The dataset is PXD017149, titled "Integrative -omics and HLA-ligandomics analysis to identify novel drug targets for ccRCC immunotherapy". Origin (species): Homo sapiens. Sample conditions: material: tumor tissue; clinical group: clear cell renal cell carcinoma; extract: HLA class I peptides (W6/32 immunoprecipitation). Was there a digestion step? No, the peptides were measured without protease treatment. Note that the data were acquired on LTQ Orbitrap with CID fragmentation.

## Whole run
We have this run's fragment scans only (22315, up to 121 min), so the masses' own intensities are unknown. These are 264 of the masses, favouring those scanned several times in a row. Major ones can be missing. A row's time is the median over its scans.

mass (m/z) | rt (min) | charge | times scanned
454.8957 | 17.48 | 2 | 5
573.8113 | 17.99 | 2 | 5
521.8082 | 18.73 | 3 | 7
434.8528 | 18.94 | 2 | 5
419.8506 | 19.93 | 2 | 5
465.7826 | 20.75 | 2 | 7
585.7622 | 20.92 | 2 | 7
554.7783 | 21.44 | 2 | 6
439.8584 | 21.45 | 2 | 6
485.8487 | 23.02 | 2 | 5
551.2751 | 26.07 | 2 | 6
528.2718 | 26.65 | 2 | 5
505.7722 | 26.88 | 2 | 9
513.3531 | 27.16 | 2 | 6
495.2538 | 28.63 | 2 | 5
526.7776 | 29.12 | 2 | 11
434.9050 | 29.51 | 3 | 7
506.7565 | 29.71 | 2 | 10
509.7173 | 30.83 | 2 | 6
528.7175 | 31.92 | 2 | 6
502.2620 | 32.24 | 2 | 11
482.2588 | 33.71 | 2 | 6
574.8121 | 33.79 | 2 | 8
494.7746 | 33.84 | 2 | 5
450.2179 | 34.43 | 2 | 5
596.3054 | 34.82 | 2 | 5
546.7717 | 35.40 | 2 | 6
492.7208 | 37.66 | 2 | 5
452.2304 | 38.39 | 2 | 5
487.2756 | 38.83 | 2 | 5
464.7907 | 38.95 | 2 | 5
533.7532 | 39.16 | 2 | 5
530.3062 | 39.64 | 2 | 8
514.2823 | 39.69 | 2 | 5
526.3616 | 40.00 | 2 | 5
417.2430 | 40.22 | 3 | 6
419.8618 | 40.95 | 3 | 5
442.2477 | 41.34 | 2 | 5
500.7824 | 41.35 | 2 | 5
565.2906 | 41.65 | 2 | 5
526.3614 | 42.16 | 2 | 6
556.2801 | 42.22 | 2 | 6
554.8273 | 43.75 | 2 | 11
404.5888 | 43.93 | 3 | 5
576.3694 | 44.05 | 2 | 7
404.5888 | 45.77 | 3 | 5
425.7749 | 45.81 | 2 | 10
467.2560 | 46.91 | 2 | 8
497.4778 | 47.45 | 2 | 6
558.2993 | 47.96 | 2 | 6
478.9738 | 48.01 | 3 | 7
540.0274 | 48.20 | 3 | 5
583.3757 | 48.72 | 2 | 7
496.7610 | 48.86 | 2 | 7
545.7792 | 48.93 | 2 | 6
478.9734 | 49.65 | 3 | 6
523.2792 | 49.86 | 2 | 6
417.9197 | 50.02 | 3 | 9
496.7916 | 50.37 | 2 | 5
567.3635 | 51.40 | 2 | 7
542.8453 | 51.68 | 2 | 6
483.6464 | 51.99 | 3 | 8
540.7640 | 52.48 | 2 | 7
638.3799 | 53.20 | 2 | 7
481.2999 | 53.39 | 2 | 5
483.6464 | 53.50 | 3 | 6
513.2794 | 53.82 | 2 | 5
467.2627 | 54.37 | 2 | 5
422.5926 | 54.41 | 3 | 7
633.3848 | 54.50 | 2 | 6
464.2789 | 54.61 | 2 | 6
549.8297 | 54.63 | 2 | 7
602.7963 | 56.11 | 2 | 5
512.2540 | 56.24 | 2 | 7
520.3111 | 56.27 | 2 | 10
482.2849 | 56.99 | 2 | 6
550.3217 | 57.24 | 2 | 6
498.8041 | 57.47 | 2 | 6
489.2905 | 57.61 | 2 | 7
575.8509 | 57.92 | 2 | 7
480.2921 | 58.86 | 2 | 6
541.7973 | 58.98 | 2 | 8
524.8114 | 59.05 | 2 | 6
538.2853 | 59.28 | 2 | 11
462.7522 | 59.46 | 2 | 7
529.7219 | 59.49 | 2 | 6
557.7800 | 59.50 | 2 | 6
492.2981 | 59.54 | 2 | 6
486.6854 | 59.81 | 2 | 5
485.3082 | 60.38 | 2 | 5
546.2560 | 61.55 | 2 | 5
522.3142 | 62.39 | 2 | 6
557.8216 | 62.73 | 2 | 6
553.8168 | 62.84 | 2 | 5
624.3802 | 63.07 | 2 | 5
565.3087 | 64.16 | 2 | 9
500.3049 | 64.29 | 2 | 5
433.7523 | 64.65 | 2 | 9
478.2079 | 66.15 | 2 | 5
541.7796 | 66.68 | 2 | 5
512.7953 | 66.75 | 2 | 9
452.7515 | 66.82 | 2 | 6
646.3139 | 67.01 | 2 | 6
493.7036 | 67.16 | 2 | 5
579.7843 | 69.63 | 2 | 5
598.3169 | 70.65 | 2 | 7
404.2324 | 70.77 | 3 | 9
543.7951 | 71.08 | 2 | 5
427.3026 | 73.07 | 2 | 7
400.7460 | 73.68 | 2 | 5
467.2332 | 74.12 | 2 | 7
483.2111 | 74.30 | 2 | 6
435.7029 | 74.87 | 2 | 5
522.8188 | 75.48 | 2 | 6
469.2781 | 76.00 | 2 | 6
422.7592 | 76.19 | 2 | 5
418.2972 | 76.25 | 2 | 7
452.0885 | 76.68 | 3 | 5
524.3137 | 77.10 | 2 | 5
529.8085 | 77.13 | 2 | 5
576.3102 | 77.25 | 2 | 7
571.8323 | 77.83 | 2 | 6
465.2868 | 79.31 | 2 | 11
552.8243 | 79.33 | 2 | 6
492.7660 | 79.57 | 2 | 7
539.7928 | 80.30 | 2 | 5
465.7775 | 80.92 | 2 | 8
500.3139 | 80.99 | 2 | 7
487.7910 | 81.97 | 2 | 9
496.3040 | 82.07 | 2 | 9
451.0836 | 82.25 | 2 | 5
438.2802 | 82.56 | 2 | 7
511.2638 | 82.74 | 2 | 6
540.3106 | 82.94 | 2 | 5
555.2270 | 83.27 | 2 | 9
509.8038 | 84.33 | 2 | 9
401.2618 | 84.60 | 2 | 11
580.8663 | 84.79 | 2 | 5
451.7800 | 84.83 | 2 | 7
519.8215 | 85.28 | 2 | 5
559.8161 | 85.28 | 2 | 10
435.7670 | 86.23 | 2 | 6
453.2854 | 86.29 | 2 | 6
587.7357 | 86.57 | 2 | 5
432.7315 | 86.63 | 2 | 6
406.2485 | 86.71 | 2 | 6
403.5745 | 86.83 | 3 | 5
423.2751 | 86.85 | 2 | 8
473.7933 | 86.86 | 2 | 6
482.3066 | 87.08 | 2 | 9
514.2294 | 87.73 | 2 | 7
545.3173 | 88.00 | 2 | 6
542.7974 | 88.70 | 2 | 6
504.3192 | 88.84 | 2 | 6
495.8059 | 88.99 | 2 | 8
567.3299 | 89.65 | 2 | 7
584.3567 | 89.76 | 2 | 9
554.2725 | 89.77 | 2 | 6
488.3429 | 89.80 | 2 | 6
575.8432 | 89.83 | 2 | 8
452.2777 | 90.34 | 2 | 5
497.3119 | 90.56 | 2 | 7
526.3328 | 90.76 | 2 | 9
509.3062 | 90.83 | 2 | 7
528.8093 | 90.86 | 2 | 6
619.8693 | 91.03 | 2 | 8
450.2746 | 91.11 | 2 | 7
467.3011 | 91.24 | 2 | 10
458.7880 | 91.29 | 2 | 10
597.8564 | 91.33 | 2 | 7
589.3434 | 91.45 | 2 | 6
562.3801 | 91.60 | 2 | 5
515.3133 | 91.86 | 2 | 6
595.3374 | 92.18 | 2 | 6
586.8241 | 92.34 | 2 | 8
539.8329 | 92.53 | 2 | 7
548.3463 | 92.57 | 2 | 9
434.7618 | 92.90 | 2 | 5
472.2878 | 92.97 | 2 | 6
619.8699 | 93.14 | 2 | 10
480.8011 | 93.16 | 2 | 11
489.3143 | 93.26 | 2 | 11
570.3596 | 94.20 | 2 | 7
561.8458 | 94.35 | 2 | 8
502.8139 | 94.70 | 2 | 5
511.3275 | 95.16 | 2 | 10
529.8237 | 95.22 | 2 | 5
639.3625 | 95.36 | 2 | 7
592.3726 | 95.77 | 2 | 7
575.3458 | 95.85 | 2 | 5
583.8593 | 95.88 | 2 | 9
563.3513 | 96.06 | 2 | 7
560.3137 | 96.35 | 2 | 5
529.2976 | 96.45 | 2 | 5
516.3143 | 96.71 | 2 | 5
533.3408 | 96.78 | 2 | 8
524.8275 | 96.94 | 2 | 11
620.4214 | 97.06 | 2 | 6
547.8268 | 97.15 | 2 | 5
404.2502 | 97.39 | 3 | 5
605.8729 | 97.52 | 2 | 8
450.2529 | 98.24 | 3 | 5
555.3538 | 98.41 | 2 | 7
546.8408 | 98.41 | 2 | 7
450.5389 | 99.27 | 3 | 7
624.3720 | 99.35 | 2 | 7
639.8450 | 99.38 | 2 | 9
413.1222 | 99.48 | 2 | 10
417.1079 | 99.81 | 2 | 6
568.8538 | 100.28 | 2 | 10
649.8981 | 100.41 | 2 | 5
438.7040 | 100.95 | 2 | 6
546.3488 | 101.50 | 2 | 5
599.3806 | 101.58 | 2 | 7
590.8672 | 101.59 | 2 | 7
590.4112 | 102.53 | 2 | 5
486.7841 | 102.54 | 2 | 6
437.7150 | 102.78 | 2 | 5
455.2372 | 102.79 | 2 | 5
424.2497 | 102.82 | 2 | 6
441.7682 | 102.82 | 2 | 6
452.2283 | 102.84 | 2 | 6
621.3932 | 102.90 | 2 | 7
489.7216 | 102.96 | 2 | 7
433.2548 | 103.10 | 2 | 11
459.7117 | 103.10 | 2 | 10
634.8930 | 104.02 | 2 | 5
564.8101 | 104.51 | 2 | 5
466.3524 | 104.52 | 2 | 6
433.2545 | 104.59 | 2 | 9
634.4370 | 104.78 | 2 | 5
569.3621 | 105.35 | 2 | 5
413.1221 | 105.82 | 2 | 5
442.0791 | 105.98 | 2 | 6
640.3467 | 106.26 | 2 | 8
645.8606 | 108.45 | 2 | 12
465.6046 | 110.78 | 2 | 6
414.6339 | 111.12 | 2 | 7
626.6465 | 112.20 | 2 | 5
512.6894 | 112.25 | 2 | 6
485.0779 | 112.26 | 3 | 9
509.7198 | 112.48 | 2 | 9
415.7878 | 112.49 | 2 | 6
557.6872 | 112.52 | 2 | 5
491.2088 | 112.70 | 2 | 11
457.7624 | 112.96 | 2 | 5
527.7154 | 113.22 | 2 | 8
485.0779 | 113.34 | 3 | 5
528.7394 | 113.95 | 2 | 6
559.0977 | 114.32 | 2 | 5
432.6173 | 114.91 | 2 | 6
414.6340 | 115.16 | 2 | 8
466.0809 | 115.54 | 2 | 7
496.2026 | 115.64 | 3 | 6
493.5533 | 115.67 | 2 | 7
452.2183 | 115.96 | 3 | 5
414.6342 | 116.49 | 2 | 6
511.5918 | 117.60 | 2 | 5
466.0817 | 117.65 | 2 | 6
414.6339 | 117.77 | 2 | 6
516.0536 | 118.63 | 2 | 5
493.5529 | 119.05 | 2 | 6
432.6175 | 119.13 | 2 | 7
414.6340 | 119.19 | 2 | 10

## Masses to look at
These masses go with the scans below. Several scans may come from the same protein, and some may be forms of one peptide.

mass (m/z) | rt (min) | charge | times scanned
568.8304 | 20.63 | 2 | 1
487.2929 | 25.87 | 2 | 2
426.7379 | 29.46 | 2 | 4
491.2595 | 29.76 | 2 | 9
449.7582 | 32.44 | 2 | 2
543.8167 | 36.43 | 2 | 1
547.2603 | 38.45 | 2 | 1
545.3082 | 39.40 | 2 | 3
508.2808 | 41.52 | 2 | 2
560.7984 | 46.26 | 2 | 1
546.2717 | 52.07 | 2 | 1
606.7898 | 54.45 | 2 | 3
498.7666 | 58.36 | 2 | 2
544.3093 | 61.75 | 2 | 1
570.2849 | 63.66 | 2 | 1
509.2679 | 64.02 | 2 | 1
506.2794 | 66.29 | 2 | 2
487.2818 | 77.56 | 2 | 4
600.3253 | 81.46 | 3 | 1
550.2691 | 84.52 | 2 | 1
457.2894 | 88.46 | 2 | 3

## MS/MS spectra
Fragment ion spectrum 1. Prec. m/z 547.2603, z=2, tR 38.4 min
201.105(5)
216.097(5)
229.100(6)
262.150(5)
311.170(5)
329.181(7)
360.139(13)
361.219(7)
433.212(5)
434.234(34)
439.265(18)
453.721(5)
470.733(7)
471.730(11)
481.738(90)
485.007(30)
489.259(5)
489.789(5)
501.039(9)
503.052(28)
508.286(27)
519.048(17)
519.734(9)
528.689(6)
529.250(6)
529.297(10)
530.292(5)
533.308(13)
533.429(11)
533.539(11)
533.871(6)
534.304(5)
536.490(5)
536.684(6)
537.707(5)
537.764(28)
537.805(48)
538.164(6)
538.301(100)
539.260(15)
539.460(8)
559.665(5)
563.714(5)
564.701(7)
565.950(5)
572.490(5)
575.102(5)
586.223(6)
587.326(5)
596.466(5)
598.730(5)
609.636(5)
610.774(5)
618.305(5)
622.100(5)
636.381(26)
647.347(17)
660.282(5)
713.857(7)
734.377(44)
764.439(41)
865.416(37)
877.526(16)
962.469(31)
Fragment annotation:
a2 201.105
b2 229.100
b3 360.139
y8++ 433.212
y4 434.234
y9++ 481.738
y5 533.308
y6 647.347
b6 660.282
y7 734.377
y8 865.416
y9 962.469
Match: MPMSNVGTTR
How sure: 0.99
Next best: none
From: B-cell CLL/lymphoma 9-like protein (BCL9L, Q86UU0)
Apparently also in the isolation window: NTIQKFVSR/2 at m/z 546.81, with b2 216.097, y2 262.150, b3 329.181, y3 361.219, y4 508.286, y5 636.381, y6 764.439, y7 877.526

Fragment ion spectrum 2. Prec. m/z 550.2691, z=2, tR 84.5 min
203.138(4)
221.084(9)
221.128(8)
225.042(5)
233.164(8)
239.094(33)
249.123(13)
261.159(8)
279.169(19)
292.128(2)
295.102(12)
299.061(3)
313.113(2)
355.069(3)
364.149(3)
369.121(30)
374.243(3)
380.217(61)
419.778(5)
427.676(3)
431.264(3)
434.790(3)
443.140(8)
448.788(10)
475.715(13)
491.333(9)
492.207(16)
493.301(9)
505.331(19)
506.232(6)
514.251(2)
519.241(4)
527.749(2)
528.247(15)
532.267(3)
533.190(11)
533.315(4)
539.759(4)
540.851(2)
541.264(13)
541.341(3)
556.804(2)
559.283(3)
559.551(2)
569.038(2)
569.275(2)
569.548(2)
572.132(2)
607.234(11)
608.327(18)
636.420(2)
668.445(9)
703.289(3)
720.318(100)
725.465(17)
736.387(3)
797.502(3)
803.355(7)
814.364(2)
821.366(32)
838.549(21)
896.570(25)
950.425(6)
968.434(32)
Fragment annotation:
internal-TF-CO 221.128
internal-TF 249.123
y2 279.169
internal-YQ 292.128
b3 364.149
y3 380.217
b4 492.207
y4 493.301
p-H2O++ 541.264
b5 607.234
y5 608.327
b6-NH3 703.289
b6 720.318
y6 736.387
b7-H2O 803.355
b7 821.366
b8-H2O 950.425
b8 968.434
Match: AEYQDLTFL
How sure: 0.99
Next best: none
From: Calcium and integrin-binding protein 1 (CIB1, Q99828)
Apparently also in the isolation window: FLLGPRLVLA/2 at m/z 549.86, with y2 203.138, b2 261.159, b3 374.243, b4 431.264, y6 668.445, y7 725.465, b7 797.502, y8 838.549, b8 896.570

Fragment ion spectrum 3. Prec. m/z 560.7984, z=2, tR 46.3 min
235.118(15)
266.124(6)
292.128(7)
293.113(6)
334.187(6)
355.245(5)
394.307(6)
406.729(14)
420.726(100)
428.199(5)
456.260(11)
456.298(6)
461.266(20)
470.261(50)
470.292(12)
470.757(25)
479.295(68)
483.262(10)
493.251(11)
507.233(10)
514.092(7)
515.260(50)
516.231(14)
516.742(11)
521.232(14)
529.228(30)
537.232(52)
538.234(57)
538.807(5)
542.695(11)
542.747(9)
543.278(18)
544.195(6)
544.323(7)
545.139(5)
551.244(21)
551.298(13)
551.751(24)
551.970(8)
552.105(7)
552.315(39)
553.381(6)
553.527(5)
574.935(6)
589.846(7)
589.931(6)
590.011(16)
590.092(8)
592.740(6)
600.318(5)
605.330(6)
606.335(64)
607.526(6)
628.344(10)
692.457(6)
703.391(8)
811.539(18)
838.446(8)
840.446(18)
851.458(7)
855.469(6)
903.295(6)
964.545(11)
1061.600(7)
Fragment annotation:
b2 266.124
internal-PHV 334.187
b7++ 420.726
b8++ 470.261
b4 493.251
y4 515.260
b5 606.335
y5 628.344
b6 703.391
y7-NH3 838.446
b7 840.446
y7 855.469
Match: HQQVIPHVY
How sure: 0.99
Next best: none
From: Latent-transforming growth factor beta-binding protein 1 (LTBP1, Q14766)

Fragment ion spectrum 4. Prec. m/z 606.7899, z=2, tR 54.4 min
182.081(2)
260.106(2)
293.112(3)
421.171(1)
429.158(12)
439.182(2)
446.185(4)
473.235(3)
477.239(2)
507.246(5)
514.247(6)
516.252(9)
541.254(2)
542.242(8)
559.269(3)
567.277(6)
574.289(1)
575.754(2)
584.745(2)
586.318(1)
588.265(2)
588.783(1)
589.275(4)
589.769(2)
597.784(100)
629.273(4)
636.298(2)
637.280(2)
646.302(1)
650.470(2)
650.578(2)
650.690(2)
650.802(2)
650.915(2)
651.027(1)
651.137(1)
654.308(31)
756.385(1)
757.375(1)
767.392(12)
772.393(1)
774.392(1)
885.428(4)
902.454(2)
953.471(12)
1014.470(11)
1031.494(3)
Fragment annotation:
y1 182.081
b2 260.106
y2-H2O 293.112
y3-H2O 421.171
b3-NH3 429.158
y3 439.182
b3 446.185
internal-SKQE 473.235
y7++ 477.239
b8-H2O++ 507.246
b8++ 516.252
b4-H2O 541.254
b4-NH3 542.242
b4 559.269
y4 567.277
p-H2O++ 597.784
b5-NH3 629.273
y5-H2O 636.298
y5-NH3 637.280
b5 646.302
y5 654.308
b6-H2O 756.385
b6-NH3 757.375
y6 767.392
b6 774.392
b7-NH3 885.428
b7 902.454
y7 953.471
b8-NH3 1014.470
b8 1031.494
Match: QMWISKQEY
How sure: 0.99
Next best: none
From: Actin, cytoplasmic 2 (ACTG1, P63261) (or a close relative)

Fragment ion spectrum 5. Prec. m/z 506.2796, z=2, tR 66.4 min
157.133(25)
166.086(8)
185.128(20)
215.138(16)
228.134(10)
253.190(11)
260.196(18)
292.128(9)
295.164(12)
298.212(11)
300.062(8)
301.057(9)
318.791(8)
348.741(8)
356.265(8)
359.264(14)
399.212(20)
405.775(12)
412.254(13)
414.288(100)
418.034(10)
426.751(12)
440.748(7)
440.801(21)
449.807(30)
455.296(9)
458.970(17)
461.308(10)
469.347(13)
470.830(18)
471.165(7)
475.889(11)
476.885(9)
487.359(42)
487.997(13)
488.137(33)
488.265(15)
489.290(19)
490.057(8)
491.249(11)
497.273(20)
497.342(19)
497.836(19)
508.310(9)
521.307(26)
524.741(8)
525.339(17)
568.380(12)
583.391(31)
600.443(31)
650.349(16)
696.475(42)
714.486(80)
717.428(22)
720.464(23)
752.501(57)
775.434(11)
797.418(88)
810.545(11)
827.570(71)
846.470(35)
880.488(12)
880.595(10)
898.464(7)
Fragment annotation:
y1 166.086
b2 215.138
y7++ 399.212
b4 491.249
p-H2O++ 497.273
y5 521.307
y6 650.349
b7 775.434
y7 797.418
b8 846.470
y8 898.464
Match: ITFEGKVAF
How sure: 0.99
Next best: none
From: Contactin-associated protein 1 (CNTNAP1, P78357)
Apparently also in the isolation window: ALLNIKVKL/2 at m/z 506.35, with b2 185.128, y2 260.196, b3 298.212, y3 359.264, b4 412.254, y4 487.359, b5 525.339, y5 600.443, y6 714.486, b7 752.501, y7 827.570, b8 880.595

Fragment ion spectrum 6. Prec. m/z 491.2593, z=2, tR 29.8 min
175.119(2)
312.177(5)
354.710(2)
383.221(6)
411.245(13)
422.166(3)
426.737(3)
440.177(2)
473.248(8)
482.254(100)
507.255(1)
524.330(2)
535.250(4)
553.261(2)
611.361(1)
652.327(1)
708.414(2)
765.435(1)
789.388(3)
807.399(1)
Fragment annotation:
y1 175.119
y2 312.177
y6++ 354.710
y7++ 383.221
y3 411.245
y8++ 426.737
b5-H2O 440.177
p-H2O++ 482.254
y4 524.330
b6-H2O 553.261
y5 611.361
b7-H2O 652.327
y6 708.414
y7 765.435
b8-H2O 789.388
b8 807.399
Match: ESGPSIVHR
How sure: 0.99
Next best: none
From: Actin, cytoplasmic 2 (ACTG1, P63261) (or a close relative)

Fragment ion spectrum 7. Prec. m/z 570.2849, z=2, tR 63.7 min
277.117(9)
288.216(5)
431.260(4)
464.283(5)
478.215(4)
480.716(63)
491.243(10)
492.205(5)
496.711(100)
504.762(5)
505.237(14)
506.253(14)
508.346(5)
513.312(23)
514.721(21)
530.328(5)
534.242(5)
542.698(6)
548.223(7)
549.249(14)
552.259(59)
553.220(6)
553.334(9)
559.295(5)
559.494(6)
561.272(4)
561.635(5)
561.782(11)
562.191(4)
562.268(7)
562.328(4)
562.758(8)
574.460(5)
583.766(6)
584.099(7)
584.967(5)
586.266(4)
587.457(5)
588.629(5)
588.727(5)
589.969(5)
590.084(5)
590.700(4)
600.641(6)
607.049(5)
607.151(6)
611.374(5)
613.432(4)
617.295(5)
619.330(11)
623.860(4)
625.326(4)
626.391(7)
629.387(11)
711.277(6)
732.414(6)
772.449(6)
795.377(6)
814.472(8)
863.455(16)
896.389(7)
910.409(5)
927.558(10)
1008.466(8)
Fragment annotation:
b2 277.117
y5 619.330
y6 732.414
y7 863.455
b8 1008.466
Match: FEMITKEEL
How sure: 0.90
Next best: none
From: Translocation protein SEC62 (SEC62, Q99442)

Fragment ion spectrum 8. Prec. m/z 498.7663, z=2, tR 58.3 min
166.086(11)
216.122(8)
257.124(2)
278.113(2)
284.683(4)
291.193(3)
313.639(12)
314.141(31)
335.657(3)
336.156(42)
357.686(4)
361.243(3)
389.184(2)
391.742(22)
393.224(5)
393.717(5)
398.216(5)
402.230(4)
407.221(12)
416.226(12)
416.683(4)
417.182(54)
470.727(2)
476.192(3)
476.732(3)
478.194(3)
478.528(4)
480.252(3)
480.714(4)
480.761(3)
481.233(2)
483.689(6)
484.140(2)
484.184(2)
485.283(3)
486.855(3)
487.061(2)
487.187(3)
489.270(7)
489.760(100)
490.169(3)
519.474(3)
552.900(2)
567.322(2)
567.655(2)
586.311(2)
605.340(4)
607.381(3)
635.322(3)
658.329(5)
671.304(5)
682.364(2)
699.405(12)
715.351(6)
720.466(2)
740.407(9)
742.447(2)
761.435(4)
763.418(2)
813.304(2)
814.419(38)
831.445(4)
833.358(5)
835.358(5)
Fragment annotation:
y1 166.086
b2 257.124
b7-H2O++ 357.686
b8-H2O++ 407.221
b8++ 416.226
p-H2O++ 489.760
b5-H2O 586.311
b6-NH3 658.329
b7-NH3 715.351
y7 740.407
b8-NH3 814.419
b8 831.445
Match: QQPHIAGVF
How sure: 0.55
Next best: none
From: Pumilio homolog 2 (PUM2, Q8TB72), if the peptide is right

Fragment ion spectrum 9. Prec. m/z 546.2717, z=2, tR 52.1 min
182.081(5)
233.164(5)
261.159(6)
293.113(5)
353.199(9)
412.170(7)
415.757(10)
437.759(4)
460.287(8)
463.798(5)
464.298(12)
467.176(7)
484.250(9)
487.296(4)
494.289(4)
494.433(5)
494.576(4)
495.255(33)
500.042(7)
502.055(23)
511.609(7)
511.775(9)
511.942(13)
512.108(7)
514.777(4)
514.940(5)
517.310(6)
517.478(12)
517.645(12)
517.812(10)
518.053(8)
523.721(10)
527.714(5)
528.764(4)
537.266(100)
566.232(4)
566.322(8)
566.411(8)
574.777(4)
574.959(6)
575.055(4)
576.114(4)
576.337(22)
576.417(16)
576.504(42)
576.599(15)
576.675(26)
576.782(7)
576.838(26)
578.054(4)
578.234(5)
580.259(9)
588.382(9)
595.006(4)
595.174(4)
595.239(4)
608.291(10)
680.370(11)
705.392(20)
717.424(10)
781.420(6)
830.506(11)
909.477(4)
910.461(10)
Fragment annotation:
y1 182.081
y2-H2O 293.113
y3 412.170
b4 484.250
p-H2O++ 537.266
y5 608.291
b6 680.370
b7 781.420
b8 910.461
Match: LQQNPVTEY
How sure: 0.98
Next best: none
From: Cullin-1 (CUL1, Q13616)

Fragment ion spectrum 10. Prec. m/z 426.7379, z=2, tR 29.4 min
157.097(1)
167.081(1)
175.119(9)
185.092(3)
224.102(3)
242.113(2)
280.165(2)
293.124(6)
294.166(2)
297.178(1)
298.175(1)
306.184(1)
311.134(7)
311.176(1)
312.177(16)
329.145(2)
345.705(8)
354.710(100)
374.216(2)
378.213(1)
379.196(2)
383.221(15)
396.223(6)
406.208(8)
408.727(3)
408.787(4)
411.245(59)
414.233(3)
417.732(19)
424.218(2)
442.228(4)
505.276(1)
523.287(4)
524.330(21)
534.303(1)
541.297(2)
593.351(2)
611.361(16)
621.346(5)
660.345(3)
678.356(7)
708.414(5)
Relative to scan 6, this peptide measures about 129.04 Da lighter. Shared peaks include that scan's y1, y2, y3, y4, y5, y6, y6++ and y7++. Shifted by that mass: that scan's b8 to 678.356 (b7 here).
Fragment annotation:
internal-PS-CO 157.097
internal-PS-H2O 167.081
y1 175.119
internal-PS 185.092
b3-H2O 224.102
b3 242.113
internal-PSI-H2O 280.165
y2-H2O 294.166
y5-H2O++ 297.178
internal-PSI 298.175
y5++ 306.184
b4-H2O 311.134
y2 312.177
b4 329.145
y6-H2O++ 345.705
y6++ 354.710
y7-H2O++ 374.216
y7++ 383.221
y3 411.245
a5 414.233
p-H2O++ 417.732
b5-H2O 424.218
b5 442.228
b6-H2O 523.287
y4 524.330
internal-PSIVH 534.303
b6 541.297
y5-H2O 593.351
y5 611.361
b7-H2O 660.345
b7 678.356
y6 708.414
Match: SGPSIVHR
How sure: 0.99
Next best: none
From: Actin, cytoplasmic 2 (ACTG1, P63261) (or a close relative)

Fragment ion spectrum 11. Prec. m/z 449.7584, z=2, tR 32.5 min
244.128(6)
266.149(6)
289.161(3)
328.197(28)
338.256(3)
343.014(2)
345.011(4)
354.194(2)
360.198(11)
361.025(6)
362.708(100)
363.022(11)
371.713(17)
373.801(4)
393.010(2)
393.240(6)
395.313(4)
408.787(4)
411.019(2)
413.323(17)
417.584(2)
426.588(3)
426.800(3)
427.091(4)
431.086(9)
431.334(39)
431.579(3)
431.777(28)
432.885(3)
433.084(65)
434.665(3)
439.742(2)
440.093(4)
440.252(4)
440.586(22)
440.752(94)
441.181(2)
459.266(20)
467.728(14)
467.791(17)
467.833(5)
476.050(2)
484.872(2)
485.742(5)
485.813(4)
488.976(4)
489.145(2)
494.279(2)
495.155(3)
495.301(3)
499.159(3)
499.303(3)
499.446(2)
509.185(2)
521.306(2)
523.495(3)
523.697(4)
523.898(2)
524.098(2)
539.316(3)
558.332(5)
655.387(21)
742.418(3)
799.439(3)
Fragment annotation:
b3 244.128
y2 289.161
y6++ 328.197
y3 360.198
y7-H2O++ 362.708
y7++ 371.713
b5 440.252
p-H2O++ 440.752
y4 459.266
b6-H2O 521.306
b6 539.316
y5 558.332
y6 655.387
y7 742.418
y8 799.439
Match: VGSPVVANR
How sure: 0.99
Next best: none
From: Neurotrophin-3 (NTF3, P20783)

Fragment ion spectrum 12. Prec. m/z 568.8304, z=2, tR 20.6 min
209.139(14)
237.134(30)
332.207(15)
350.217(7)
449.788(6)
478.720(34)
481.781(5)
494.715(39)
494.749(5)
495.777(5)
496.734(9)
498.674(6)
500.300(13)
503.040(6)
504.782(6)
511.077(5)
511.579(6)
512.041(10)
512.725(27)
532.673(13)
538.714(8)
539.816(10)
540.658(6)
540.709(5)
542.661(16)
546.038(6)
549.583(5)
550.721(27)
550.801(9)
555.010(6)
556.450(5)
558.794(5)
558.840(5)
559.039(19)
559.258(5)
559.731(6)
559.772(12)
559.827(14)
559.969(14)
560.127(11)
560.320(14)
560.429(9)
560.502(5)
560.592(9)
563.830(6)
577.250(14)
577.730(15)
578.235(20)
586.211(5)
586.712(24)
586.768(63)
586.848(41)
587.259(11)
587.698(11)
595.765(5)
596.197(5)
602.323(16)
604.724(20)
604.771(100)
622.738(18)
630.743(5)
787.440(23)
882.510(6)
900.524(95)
Fragment annotation:
a2 209.139
b2 237.134
b3-H2O 332.207
b3 350.217
b10++ 495.777
y10++ 500.300
p-H2O++ 559.827
p-NH3++ 560.320
y6 602.323
y8 787.440
y9 900.524
Match: HVIGKGGNNIK
How sure: 0.99
Next best: none
From: Protein bicaudal C homolog 1 (BICC1, Q9H694)

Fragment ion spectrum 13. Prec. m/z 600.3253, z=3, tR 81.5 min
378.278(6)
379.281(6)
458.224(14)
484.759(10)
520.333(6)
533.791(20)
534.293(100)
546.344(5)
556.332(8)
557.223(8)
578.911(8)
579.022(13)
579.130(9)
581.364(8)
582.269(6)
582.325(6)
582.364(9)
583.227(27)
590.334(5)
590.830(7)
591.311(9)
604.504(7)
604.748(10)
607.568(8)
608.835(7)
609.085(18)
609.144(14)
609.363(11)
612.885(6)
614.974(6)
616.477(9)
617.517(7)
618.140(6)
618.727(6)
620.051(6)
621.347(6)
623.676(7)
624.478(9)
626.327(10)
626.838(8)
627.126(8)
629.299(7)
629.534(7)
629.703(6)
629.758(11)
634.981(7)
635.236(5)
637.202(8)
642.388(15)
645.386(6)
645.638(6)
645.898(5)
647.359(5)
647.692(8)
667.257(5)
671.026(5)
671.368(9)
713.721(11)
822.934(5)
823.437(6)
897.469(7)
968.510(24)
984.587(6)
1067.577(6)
Fragment annotation: -
Match: unknown

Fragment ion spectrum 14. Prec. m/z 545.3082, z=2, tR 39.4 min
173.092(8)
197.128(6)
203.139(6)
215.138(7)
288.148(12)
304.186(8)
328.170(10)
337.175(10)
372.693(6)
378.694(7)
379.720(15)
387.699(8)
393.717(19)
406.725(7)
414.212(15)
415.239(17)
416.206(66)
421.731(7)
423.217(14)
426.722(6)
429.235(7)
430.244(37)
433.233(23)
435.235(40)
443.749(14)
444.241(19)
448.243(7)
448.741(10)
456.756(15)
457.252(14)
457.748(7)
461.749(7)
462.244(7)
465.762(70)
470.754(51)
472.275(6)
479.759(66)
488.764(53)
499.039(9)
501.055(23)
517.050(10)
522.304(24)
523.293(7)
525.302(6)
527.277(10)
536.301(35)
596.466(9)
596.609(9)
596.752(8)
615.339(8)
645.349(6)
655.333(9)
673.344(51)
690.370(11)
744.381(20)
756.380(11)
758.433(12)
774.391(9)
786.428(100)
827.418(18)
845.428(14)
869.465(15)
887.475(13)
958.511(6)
Fragment annotation:
internal-TA 173.092
internal-IT-H2O 197.128
y2 203.139
internal-IT 215.138
b2 288.148
y3 304.186
b5-H2O++ 328.170
b5++ 337.175
b6++ 393.717
b3 416.206
b7-H2O++ 435.235
b7++ 444.241
b8-H2O++ 470.754
internal-KEIT 472.275
b8++ 479.759
b4-NH3 527.277
p-H2O++ 536.301
a5 645.349
b5-H2O 655.333
b5 673.344
a6 758.433
b6 786.428
b7-H2O 869.465
b7 887.475
b8 958.511
Match: RMQKEITAL
How sure: 0.99
Next best: none
From: Actin, cytoplasmic 2 (ACTG1, P63261) (or a close relative)

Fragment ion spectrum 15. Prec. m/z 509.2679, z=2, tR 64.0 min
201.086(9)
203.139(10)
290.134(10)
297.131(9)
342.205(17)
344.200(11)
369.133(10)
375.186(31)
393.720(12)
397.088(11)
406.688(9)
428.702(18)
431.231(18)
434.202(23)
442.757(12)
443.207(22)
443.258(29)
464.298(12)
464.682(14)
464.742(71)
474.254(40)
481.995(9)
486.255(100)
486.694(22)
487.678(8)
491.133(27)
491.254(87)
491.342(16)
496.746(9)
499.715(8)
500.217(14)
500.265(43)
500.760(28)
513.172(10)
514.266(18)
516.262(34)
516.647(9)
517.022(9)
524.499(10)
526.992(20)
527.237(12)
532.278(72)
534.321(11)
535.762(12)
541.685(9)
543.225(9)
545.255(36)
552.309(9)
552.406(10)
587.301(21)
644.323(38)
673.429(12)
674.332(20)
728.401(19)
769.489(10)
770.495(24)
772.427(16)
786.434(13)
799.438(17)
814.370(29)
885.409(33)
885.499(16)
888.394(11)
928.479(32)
Fragment annotation:
y2-H2O 201.086
y3 290.134
b3 344.200
b4 431.231
y5 486.255
p-H2O++ 500.265
b5-H2O 514.266
b5 532.278
y6 587.301
y7 674.332
b7 728.401
b8 799.438
b9 928.479
Match: VMLSTPVAEA
How sure: 0.99
Next best: none
From: HLA class II histocompatibility antigen, DQ beta 2 chain (HLA-DQB2, P05538)

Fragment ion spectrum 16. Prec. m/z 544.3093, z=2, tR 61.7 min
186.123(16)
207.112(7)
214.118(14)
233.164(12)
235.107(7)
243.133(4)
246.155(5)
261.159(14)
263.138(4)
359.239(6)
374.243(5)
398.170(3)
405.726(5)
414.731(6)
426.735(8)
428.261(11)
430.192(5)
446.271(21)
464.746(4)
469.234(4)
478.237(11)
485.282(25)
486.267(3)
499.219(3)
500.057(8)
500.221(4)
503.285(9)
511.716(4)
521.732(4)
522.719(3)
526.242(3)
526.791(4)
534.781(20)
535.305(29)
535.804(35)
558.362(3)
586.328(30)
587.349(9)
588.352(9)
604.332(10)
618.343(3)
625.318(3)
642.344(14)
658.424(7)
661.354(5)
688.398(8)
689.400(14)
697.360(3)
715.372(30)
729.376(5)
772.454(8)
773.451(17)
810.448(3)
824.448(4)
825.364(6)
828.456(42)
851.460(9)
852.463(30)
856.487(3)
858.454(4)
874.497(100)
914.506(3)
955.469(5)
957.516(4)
Fragment annotation:
a2 186.123
b2 214.118
y2 246.155
y3 359.239
y4-H2O 428.261
b4 430.192
y4 446.271
p-H2O++ 535.305
p-H2O++ isotope 535.804
b6-NH3 625.318
b6 642.344
y6 658.424
b7 729.376
y7 773.451
b8-H2O 824.448
y8-H2O 856.487
y8 874.497
Match: NVTDIVSIAR
How sure: 0.99
Next best: none
From: Dihydropyrimidine dehydrogenase [NADP(+)] (DPYD, Q12882)
Apparently also in the isolation window: FLIETGPRGV/2 at m/z 544.81, with b2 261.159, b3 374.243, y5 485.282, b4 503.285, y6 586.328, b5 604.332, b6 661.354, y7 715.372, y8 828.456, b8 914.506

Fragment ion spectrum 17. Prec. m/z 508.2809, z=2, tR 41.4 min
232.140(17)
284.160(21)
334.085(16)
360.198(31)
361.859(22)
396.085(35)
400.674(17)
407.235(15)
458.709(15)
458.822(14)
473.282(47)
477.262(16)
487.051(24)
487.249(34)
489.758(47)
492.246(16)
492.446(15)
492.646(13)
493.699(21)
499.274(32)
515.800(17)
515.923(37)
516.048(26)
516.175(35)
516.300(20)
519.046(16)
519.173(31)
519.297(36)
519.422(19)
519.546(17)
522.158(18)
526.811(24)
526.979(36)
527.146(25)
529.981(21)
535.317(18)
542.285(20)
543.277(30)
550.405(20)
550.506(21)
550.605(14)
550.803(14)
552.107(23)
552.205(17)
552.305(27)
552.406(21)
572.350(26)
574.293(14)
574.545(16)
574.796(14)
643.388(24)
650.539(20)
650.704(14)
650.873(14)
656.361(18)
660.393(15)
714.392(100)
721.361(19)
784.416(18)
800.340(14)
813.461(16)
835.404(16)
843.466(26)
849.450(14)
Fragment annotation:
y2 232.140
y3 360.198
y4 473.282
p-H2O++ 499.274
b6 543.277
y5 572.350
y6 643.388
b7 656.361
b8 784.416
y8 843.466
Match: TAAEAVLQGR
How sure: 0.99
Next best: none
From: B-cell CLL/lymphoma 9-like protein (BCL9L, Q86UU0)

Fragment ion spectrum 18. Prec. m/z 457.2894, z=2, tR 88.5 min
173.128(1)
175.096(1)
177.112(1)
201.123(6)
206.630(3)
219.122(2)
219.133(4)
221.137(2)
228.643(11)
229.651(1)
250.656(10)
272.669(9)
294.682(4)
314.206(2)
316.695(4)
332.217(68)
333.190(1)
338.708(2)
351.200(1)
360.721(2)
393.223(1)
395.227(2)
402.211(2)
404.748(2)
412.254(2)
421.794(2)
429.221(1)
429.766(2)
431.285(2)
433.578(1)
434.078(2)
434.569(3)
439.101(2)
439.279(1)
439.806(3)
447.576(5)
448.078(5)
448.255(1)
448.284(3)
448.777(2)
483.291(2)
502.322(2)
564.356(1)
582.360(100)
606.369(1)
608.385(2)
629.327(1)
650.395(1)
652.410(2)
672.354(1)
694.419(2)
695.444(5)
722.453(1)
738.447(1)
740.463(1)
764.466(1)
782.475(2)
Fragment annotation:
y2-H2O 201.123
y2 219.133
y3-H2O 314.206
y3 332.217
b4-NH3 395.227
b4 412.254
y4 431.285
p-H2O++ 448.284
p-NH3++ 448.777
b5 483.291
y5 502.322
b6 582.360
b7 695.444
b8-H2O 764.466
b8 782.475
Match: VAIQAVLSL
How sure: 0.99
Next best: none
From: Actin, cytoplasmic 2 (ACTG1, P63261) (or a close relative)

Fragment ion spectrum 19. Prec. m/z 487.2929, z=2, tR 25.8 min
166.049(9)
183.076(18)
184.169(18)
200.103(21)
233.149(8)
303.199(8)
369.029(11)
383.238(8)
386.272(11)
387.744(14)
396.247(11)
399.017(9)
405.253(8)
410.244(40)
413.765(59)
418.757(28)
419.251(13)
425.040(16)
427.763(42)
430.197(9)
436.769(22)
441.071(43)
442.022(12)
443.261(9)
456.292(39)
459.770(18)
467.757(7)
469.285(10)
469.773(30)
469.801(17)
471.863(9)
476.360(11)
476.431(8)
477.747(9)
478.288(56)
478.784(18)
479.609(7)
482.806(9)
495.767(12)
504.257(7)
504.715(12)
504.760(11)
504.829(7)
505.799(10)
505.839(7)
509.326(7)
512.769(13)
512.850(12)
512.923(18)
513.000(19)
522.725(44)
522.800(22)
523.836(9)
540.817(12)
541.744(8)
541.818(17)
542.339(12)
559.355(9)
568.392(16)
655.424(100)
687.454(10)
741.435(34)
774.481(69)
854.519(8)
Fragment annotation:
b2-NH3 183.076
b2 200.103
y2 233.149
y7++ 387.744
b8-H2O++ 418.757
b8-NH3++ 419.251
b8++ 427.763
y8-NH3++ 443.261
p-H2O++ 478.288
p-NH3++ 478.784
y5 559.355
y6 687.454
b7 741.435
y7 774.481
b8 854.519
Match: AQSKRGILT
How sure: 0.99
Next best: none
From: Actin, cytoplasmic 2 (ACTG1, P63261) (or a close relative)

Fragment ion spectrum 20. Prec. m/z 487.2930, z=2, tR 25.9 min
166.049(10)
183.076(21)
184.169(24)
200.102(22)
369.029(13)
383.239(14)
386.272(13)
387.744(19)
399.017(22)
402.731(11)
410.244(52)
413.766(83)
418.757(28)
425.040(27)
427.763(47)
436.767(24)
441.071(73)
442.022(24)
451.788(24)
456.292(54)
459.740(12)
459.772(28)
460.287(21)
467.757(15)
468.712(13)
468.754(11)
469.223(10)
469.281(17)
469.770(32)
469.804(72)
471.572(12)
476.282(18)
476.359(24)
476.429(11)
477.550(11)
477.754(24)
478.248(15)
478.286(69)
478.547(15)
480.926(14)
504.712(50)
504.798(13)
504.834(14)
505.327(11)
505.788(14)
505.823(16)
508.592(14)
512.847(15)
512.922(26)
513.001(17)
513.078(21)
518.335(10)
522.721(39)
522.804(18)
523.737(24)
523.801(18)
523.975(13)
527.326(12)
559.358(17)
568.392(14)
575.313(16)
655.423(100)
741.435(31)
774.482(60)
The same precursor as scan 19 and at about the same time. Recurring here: scan 19's b2, b7, b8++, y5, y7 and y7++.
Fragment annotation:
b2-NH3 183.076
b2 200.102
y7++ 387.744
b8-H2O++ 418.757
b8++ 427.763
p-H2O++ 478.286
y5 559.358
b7 741.435
y7 774.482
Match: AQSKRGILT
How sure: 0.90
Next best: none
From: Actin, cytoplasmic 2 (ACTG1, P63261) (or a close relative)

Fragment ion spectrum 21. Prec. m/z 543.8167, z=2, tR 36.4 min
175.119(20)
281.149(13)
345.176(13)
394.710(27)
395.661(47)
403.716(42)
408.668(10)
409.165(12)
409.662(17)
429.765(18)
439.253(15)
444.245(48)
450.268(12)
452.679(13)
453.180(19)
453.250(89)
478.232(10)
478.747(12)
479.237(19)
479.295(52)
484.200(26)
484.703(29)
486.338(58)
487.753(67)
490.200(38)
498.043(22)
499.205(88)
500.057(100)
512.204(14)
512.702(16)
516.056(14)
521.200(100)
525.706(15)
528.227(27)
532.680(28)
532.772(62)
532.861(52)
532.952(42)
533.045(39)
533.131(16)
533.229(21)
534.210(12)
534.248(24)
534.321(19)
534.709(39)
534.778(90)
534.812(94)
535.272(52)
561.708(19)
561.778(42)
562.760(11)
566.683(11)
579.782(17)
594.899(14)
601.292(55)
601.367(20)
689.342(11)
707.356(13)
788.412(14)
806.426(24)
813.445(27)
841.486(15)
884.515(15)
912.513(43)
Fragment annotation:
y1 175.119
y7++ 429.765
y8++ 479.295
y4 486.338
p-H2O++ 534.812
b5 601.292
y5 601.367
b7 813.445
y7-NH3 841.486
a8 884.515
b8 912.513
Match: EVTRDVIVR
How sure: 0.99
Next best: none
From: Serine/threonine-protein kinase MRCK beta (CDC42BPB, Q9Y5S2)

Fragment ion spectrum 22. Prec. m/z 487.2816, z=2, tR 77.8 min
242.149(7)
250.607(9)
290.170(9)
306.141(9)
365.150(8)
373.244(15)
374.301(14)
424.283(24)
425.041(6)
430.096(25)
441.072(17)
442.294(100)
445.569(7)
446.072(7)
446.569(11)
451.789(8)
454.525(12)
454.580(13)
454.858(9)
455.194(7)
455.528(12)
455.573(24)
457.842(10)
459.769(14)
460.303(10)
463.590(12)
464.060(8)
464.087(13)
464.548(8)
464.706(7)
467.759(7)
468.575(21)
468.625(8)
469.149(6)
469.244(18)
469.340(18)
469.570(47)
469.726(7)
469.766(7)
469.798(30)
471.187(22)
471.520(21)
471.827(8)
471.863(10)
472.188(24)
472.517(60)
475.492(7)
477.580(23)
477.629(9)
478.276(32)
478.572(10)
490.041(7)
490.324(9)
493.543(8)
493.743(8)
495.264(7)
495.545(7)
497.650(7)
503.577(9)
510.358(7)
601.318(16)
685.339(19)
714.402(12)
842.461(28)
Fragment annotation:
y2-H2O 242.149
y3 373.244
p-H2O++ 478.276
b6 601.318
b7 714.402
b8 842.461
Match: ILDTGTIQL
How sure: 0.90
Next best: none
From: N-acetyltransferase 8 (NAT8, Q9UHE5)

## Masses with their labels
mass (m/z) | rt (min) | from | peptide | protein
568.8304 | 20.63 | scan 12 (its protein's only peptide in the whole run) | HVIGKGGNNIK | BICC1 (rests on one peptide)
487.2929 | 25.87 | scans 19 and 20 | AQSKRGILT | ACTG1 (or a close relative)
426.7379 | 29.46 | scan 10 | SGPSIVHR | ACTG1 (or a close relative)
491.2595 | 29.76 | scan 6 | ESGPSIVHR | ACTG1 (or a close relative)
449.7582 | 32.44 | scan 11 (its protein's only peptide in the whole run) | VGSPVVANR | NTF3 (rests on one peptide)
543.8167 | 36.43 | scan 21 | EVTRDVIVR | CDC42BPB
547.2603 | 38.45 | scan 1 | MPMSNVGTTR | BCL9L
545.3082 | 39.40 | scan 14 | RMQKEITAL | ACTG1 (or a close relative)
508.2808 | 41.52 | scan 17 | TAAEAVLQGR | BCL9L
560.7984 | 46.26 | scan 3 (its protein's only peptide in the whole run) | HQQVIPHVY | LTBP1 (rests on one peptide)
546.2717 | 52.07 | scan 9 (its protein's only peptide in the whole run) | LQQNPVTEY | CUL1 (rests on one peptide)
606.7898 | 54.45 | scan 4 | QMWISKQEY | ACTG1 (or a close relative)
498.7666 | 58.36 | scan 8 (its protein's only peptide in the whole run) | QQPHIAGVF (uncertain) | PUM2, if the peptide is right (rests on one peptide)
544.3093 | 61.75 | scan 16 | NVTDIVSIAR | DPYD
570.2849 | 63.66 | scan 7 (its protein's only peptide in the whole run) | FEMITKEEL | SEC62 (rests on one peptide)
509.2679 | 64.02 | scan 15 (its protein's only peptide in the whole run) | VMLSTPVAEA | HLA-DQB2 (rests on one peptide)
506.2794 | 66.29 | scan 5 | ITFEGKVAF | CNTNAP1
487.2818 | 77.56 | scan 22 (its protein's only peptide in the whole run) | ILDTGTIQL | NAT8 (rests on one peptide)
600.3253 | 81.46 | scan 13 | not assigned | -
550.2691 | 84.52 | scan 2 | AEYQDLTFL | CIB1
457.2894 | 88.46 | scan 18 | VAIQAVLSL | ACTG1 (or a close relative)

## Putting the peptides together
- Scans 1 and 17: 2 peptides of B-cell CLL/lymphoma 9-like protein (BCL9L, Q86UU0). These scans cover residues 250-259 and 877-886 of its 1499 residues.
- Scans 4, 6, 10, 14, 18, 19 and 20: 6 peptides of Actin, cytoplasmic 2 (ACTG1, P63261). These scans cover residues 58-66, 134-142, 312-320, 354-362 and 364-372 of its 375 residues. Each could also come from a close relative.